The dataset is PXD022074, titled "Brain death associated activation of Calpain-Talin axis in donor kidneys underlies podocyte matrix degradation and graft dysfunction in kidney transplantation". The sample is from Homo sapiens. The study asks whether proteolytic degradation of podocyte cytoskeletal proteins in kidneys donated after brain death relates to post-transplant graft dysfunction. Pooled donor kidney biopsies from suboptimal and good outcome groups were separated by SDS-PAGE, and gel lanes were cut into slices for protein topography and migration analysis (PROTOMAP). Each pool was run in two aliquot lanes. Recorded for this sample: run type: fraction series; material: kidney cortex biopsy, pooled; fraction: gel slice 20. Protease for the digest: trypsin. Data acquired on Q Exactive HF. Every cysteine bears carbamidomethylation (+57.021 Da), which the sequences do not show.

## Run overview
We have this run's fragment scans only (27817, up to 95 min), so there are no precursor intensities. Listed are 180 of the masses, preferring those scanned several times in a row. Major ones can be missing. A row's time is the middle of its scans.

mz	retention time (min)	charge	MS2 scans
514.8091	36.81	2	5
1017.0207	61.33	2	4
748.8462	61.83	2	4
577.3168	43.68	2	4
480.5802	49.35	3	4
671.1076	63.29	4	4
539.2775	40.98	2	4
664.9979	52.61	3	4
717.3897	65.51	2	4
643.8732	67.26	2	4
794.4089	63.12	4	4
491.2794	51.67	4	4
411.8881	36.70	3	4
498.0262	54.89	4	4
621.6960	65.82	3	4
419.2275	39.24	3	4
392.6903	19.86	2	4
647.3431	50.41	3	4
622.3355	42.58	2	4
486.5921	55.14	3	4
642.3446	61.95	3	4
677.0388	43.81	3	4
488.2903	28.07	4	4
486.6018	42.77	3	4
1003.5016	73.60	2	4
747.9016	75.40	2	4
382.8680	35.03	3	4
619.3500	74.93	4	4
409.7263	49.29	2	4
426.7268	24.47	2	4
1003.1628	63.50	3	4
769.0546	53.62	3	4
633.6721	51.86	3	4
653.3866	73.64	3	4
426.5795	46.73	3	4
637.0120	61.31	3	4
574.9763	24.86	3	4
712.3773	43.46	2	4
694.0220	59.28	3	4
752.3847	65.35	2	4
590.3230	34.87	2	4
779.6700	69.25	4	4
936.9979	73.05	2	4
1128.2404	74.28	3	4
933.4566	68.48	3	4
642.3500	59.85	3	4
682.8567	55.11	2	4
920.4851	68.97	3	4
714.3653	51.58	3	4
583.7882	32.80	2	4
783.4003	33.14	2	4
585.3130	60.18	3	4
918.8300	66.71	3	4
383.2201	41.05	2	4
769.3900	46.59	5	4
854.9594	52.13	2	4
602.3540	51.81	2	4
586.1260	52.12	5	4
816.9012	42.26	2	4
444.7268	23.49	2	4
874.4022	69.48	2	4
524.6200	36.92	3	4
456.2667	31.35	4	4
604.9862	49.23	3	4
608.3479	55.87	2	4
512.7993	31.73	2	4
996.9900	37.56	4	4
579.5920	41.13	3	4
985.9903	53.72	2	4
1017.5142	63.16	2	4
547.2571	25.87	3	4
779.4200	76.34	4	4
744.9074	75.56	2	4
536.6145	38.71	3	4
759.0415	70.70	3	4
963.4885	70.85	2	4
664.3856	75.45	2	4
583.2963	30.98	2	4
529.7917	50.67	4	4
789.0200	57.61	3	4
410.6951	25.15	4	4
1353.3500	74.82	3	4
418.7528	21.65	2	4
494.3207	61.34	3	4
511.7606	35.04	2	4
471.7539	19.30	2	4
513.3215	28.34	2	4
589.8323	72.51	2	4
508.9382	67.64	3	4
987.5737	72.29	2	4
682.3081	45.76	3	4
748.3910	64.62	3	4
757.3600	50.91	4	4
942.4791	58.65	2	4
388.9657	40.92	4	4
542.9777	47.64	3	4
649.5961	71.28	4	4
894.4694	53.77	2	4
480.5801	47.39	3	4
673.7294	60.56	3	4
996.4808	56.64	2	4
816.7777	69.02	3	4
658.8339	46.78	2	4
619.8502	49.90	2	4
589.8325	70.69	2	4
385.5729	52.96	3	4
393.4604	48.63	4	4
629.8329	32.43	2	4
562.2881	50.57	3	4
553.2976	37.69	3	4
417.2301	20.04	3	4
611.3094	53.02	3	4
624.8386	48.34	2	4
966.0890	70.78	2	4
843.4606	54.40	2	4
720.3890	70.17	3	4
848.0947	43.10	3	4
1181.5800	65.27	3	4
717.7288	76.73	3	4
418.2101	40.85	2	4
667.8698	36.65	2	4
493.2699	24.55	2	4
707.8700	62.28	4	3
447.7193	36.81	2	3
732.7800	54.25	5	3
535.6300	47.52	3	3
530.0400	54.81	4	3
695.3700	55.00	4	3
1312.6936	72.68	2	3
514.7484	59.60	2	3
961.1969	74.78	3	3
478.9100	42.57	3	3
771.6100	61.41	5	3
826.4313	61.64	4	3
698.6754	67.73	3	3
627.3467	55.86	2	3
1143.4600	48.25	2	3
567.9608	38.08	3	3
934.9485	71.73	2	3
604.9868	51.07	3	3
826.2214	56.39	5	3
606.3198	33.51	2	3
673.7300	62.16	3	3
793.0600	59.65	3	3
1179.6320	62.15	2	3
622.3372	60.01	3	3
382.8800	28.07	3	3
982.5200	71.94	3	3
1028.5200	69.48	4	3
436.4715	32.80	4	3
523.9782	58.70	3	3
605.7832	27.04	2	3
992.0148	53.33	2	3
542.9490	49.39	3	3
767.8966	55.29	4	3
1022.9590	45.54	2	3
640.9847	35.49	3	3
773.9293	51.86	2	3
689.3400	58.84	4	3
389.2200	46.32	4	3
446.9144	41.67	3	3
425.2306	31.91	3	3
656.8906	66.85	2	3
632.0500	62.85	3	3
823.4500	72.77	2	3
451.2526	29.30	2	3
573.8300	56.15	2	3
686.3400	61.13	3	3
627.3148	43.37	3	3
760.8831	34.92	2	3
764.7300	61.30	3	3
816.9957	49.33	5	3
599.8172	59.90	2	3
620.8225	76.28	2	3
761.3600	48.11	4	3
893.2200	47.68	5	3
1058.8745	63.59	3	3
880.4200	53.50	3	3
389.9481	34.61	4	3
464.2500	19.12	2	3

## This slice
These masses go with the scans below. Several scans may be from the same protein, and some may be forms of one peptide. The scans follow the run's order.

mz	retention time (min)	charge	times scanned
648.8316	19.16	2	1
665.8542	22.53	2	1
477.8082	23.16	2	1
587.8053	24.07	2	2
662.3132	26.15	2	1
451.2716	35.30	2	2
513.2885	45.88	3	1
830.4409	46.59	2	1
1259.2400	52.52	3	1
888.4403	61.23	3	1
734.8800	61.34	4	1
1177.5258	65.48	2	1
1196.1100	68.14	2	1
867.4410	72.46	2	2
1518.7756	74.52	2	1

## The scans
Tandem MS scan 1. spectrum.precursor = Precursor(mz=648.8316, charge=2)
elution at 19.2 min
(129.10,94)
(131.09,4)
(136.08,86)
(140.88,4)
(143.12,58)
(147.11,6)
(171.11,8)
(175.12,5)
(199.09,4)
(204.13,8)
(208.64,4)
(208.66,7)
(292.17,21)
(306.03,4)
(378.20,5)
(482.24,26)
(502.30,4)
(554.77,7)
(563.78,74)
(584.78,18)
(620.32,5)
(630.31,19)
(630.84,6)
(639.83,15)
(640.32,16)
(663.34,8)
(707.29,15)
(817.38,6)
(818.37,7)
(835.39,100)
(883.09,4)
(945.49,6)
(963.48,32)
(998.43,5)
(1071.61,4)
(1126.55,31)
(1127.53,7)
Possible identities:
#1 GIYKGDRESSGK - near certain
Source protein: Transmembrane emp24 domain-containing protein 2 (TMED2, Q15363)
What each peak is: 129.10 is y1-H2O; 136.08 is immonium Y; 143.12 is a2; 147.11 is y1; 171.11 is b2; 204.13 is y2; 292.17 is int. YK; 378.20 is y4; 482.24 is y9++; 554.77 is y10-H2O++; 563.78 is y10++; 620.32 is y11++; 639.83 is parent-H2O++; 640.32 is parent-NH3++; 663.34 is y6; 817.38 is y8-H2O; 818.37 is y8-NH3; 835.39 is y8; 945.49 is y9-H2O; 963.48 is y9; 1126.55 is y10

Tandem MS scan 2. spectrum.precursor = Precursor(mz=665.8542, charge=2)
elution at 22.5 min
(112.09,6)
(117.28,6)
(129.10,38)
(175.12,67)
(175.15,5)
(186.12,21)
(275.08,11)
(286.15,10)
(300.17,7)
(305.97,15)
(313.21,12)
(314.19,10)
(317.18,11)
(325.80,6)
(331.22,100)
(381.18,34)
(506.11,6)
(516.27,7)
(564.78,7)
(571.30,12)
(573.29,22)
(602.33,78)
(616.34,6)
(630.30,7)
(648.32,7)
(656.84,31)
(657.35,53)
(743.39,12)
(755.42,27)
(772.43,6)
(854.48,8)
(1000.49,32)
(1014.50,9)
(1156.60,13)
Possible identities:
#1 GKNCVAIAADRR - near certain
Source protein: Proteasome subunit beta type-3 (PSMB3, P49720)
What each peak is: 112.09 is immonium R-NH3; 175.12 is y1; 186.12 is b2; 275.08 is int. NC; 300.17 is b3; 313.21 is y2-H2O; 314.19 is y2-NH3; 331.22 is y2; 516.27 is y9++; 564.78 is y10-NH3++; 571.30 is y5-NH3; 573.29 is y10++; 630.30 is b6; 656.84 is parent-H2O++; 657.35 is parent-NH3++; 743.39 is b7; 755.42 is y7-NH3; 854.48 is y8-NH3; 1000.49 is b10

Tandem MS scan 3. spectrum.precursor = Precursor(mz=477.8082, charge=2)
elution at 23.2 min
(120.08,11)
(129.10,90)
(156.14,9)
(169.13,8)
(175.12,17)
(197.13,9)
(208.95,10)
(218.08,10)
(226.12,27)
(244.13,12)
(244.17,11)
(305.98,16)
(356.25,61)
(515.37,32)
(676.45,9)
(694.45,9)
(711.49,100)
Possible identities:
#1 KDPVKIVR - very likely
Source protein: Malignant T-cell-amplified sequence 1 (MCTS1, Q9ULC4) (or a close relative)
What each peak is: 169.13 is int. PV-CO; 175.12 is y1; 197.13 is int. PV; 226.12 is b2-H2O; 244.13 is b2; 356.25 is y6++; 515.37 is y4; 711.49 is y6

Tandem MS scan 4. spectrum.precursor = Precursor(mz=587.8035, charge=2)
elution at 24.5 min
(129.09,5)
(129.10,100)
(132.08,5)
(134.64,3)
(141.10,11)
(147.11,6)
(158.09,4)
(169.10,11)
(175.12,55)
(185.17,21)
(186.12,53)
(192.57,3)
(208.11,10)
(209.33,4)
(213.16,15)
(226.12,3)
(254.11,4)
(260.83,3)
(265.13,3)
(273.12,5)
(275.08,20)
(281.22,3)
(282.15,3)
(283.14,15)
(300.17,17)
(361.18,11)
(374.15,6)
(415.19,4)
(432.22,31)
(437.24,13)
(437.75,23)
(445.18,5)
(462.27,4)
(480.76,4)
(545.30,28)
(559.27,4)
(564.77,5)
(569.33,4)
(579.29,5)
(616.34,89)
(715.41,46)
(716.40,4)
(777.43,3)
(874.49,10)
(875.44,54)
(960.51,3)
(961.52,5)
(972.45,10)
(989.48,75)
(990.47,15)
Relative to scan 2, this peptide measures about 156.10 Da lighter. Shared peaks include that scan's b2, b3 and y1.
Possible identities:
#1 GKNCVAIAADR - near certain
Source protein: Proteasome subunit beta type-3 (PSMB3, P49720)
What each peak is: 158.09 is y1-NH3; 169.10 is b2-NH3; 175.12 is y1; 186.12 is b2; 273.12 is y2-NH3; 275.08 is int. NC; 282.15 is b3-H2O; 283.14 is b3-NH3; 300.17 is b3; 361.18 is y3; 374.15 is int. NCV; 415.19 is y4-NH3; 432.22 is y4; 445.18 is int. NCVA; 545.30 is y5; 559.27 is b5; 579.29 is parent-NH3++; 616.34 is y6; 715.41 is y7; 875.44 is y8; 972.45 is y9-NH3; 989.48 is y9

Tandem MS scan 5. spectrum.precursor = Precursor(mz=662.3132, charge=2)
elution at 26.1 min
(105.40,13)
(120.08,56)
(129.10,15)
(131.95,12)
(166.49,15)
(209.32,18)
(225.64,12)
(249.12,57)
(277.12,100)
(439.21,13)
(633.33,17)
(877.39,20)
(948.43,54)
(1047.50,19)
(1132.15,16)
Possible identities:
#1 FEVADEDKQSR - very likely
Source protein: Transmembrane protein 134 (TMEM134, Q9H6X4)
What each peak is: 120.08 is immonium F; 249.12 is a2; 277.12 is b2; 439.21 is y7++; 633.33 is y5; 877.39 is y7; 948.43 is y8; 1047.50 is y9

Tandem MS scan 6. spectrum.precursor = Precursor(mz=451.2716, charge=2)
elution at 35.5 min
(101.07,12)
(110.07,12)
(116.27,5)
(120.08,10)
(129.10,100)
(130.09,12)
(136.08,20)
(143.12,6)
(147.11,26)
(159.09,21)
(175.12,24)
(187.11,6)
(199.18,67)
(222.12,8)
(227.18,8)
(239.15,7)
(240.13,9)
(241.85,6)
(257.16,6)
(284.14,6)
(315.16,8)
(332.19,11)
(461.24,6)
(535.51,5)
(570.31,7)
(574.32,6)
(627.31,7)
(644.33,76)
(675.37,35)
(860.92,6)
Possible identities:
#1 LITLEQGK - near certain
Source protein: Methylmalonate-semialdehyde/malonate-semialdehyde dehydrogenase [acylating], mitochondrial (ALDH6A1, Q02252)
What each peak is: 101.07 is immonium Q; 129.10 is y1-H2O; 130.09 is y1-NH3; 147.11 is y1; 187.11 is y2-NH3; 199.18 is a2; 227.18 is b2; 315.16 is y3-NH3; 332.19 is y3; 461.24 is y4; 574.32 is y5; 675.37 is y6

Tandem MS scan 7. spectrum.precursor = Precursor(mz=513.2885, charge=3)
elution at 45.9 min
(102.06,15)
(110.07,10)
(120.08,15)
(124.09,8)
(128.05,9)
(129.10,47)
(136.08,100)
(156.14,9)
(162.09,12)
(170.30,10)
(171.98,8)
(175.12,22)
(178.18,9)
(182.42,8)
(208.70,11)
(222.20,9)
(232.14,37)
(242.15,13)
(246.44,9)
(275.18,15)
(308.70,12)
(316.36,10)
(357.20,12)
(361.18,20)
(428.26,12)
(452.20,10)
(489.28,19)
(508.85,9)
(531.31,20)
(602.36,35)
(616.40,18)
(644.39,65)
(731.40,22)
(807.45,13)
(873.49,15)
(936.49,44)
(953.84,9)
Possible identities:
#1 FRLNLYELKEGR - near certain
Source protein: Proteasome subunit beta type-3 (PSMB3, P49720)
What each peak is: 102.06 is immonium E; 120.08 is immonium F; 136.08 is immonium Y; 175.12 is y1; 232.14 is y2; 357.20 is y6-H2O++; 361.18 is y3; 489.28 is y4; 531.31 is b4; 602.36 is y5; 616.40 is a5; 644.39 is b5; 731.40 is y6; 807.45 is b6; 936.49 is b7

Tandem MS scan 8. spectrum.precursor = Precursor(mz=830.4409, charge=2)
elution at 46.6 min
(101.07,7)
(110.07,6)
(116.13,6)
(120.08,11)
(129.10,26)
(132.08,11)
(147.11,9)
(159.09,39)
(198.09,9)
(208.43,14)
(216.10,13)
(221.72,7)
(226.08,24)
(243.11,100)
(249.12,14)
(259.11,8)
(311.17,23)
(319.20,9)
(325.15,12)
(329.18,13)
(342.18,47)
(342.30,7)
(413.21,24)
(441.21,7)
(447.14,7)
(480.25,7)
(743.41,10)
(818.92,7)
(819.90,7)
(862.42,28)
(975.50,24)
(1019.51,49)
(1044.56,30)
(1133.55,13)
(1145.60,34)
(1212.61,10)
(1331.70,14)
Possible identities:
#1 QSIWTSTISSHLATK - near certain
Source protein: Dihydropteridine reductase (QDPR, P09417)
What each peak is: 101.07 is a1; 110.07 is immonium H; 129.10 is y1-H2O; 147.11 is y1; 159.09 is immonium W; 198.09 is b2-H2O; 216.10 is b2; 311.17 is b3-H2O; 319.20 is y3; 329.18 is b3; 743.41 is y7; 1331.70 is y12

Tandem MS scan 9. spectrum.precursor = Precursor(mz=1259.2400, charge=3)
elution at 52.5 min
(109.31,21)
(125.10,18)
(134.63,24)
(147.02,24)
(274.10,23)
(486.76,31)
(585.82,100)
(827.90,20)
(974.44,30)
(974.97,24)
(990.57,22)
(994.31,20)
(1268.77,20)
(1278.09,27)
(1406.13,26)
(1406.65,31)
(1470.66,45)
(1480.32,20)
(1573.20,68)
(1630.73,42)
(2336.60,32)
Possible identities:
#1 SGEELDGFEGEASSTSMISGASSPYQ[+0.9840]PTTEPVSQRR - toss-up
Source protein: CKLF-like MARVEL transmembrane domain-containing protein 4 (CMTM4, Q8IZR5), if the peptide is right
What each peak is: 274.10 is b3; 486.76 is y8++; 585.82 is y10++; 974.97 is y18++; 1278.09 is y24++; 1406.65 is y27++; 1630.73 is y31++

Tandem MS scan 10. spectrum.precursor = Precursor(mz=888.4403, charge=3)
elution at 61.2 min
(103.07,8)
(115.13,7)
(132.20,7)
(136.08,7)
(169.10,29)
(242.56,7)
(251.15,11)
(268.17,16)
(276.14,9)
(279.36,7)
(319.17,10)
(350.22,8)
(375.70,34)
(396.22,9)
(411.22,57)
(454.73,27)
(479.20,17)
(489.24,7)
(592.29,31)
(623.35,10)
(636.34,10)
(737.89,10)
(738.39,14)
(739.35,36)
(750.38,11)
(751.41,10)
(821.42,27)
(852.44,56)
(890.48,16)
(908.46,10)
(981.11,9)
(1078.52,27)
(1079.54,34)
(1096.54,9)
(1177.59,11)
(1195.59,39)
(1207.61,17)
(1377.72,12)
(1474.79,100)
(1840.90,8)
Possible identities:
#1 IYN[+0.9840]LGTGTGYSVLQM[+15.9949]VQAMEKASGK - long shot
#2 IYNLGTGTGYSVLQM[+15.9949]VQAMEKASGK at M+1 - long shot
#3 IYNLGTGTGYSVLQ[+0.9840]M[+15.9949]VQAMEKASGK - long shot
A deamidated peptide is hard to tell from a heavier isotope of the unmodified one.
Source protein: UDP-glucose 4-epimerase (GALE, Q14376), if the peptide is right
What each peak is, taking the likeliest candidate: 136.08 is immonium Y; 375.70 is y7++; 411.22 is y8++; 750.38 is y7; 821.42 is b8; 1177.59 is y11-H2O; 1195.59 is y11

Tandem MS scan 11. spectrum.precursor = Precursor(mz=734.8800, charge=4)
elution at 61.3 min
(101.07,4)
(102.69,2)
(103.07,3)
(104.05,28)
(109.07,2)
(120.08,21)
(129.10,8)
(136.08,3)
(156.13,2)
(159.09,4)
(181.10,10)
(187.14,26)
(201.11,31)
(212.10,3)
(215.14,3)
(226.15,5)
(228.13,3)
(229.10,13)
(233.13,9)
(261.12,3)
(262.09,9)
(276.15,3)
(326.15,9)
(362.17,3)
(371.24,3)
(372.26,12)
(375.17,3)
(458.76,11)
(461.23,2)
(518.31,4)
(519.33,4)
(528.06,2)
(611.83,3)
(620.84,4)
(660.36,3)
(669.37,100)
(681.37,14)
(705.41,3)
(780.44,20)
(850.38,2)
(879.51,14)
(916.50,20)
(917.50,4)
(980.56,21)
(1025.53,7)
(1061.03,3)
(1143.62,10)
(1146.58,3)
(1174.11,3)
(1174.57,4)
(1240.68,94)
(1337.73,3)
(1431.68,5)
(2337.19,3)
Possible identities:
#1 TLSSPSNRPSGETSVPPPPAVGRMYPPR at M+2 - toss-up
Source protein: Ataxin-2-like protein (ATXN2L, Q8WWM7), if the peptide is right
What each peak is: 104.05 is immonium M; 136.08 is immonium Y; 187.14 is a2; 215.14 is b2; 261.12 is int. YP; 620.84 is y11++; 669.37 is y12++; 1143.62 is y10; 1240.68 is y11; 1337.73 is y12

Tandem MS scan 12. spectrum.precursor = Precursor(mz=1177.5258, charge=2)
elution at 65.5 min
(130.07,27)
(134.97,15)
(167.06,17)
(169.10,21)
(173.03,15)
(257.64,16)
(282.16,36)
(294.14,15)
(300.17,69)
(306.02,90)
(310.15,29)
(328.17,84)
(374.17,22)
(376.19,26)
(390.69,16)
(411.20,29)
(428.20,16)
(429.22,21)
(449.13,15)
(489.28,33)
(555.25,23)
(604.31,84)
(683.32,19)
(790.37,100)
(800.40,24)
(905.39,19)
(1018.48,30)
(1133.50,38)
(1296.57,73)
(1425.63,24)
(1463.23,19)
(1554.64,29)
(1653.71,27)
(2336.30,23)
Possible identities:
#1 [+42.0106]-VWTSGQVEEYDLDADDINSR - very likely
Source protein: Aquaporin-1 (AQP1, P29972)
What each peak is: 300.17 is a2; 310.15 is b2-H2O; 328.17 is b2; 374.17 is int. TSGQ; 376.19 is y3; 411.20 is b3-H2O; 429.22 is b3; 489.28 is y4; 555.25 is b5-H2O; 604.31 is y5; 683.32 is b6-H2O; 790.37 is y7; 800.40 is b7; 905.39 is y8; 1018.48 is y9; 1133.50 is y10; 1296.57 is y11; 1425.63 is y12; 1554.64 is y13; 1653.71 is y14

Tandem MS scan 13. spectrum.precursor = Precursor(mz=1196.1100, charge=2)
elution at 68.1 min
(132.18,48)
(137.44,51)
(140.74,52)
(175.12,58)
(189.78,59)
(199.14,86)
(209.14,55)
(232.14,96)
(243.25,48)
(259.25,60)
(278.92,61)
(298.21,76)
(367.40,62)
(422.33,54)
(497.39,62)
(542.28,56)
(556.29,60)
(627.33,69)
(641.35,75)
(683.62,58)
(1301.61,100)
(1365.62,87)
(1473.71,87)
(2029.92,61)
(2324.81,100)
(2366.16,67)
Possible identities: no peptide assigned

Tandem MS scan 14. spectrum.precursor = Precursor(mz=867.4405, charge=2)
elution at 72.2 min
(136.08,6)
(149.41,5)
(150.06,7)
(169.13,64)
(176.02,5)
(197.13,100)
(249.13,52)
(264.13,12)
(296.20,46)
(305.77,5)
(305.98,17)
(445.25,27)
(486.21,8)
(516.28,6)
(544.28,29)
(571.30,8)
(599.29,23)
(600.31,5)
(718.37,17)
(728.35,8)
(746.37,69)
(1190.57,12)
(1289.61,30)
Possible identities:
#1 HSGGFIFPPSYVPVVM - very likely
Source protein: UDP-glucuronosyltransferase 2B7 (UGT2B7, P16662) (or a close relative)
What each peak is: 136.08 is immonium Y; 150.06 is y1; 169.13 is int. VP-CO; 197.13 is int. VP; 249.13 is y2; 296.20 is int. VPV; 445.25 is y4; 486.21 is b5; 544.28 is int. PPSYV; 571.30 is a6; 599.29 is b6; 718.37 is a7; 728.35 is b7-H2O; 746.37 is b7; 1190.57 is b11

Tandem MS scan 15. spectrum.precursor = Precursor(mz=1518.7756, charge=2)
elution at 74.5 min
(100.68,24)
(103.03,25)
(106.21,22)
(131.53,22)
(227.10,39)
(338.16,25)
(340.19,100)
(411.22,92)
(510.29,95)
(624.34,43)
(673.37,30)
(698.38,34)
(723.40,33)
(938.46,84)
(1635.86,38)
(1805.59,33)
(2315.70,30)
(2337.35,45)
Possible identities:
#1 NVPEIAVYPAFEAPPQYVLPTYEMAVK - toss-up
Source protein: Lysosomal-associated transmembrane protein 4A (LAPTM4A, Q15012), if the peptide is right
What each peak is: 340.19 is int. PEI; 411.22 is int. PEIA; 510.29 is int. PEIAV; 624.34 is b6; 698.38 is int. PPQYVL; 723.40 is b7; 938.46 is y8; 1635.86 is y14

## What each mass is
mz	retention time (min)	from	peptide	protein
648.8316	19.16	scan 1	GIYKGDRESSGK	TMED2
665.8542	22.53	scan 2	GKNCVAIAADRR	PSMB3
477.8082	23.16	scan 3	KDPVKIVR	MCTS1 (or a close relative)
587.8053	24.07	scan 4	GKNCVAIAADR	PSMB3
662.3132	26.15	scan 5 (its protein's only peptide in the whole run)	FEVADEDKQSR	TMEM134 (rests on one peptide)
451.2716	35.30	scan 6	LITLEQGK	ALDH6A1
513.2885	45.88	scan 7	FRLNLYELKEGR	PSMB3
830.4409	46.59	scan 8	QSIWTSTISSHLATK	QDPR
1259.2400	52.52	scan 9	SGEELDGFEGEASSTSMISGASSPYQ[+0.9840]PTTEPVSQRR (uncertain)	CMTM4, if the peptide is right
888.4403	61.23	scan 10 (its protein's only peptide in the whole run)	IYN[+0.9840]LGTGTGYSVLQM[+15.9949]VQAMEKASGK (only a guess)	GALE, if the peptide is right (rests on one peptide)
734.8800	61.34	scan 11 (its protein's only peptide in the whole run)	TLSSPSNRPSGETSVPPPPAVGRMYPPR at M+2 (uncertain)	ATXN2L, if the peptide is right (rests on one peptide)
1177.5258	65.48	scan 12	[+42.0106]-VWTSGQVEEYDLDADDINSR	AQP1
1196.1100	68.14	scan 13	no label	-
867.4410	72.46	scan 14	HSGGFIFPPSYVPVVM	UGT2B7 (or a close relative)
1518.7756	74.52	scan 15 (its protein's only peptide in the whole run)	NVPEIAVYPAFEAPPQYVLPTYEMAVK (uncertain)	LAPTM4A, if the peptide is right (rests on one peptide)

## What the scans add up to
- Scans 2, 4 and 7: 3 peptides of Proteasome subunit beta type-3 (PSMB3, P49720). These scans cover residues 16-27 and 69-80 of its 205 residues.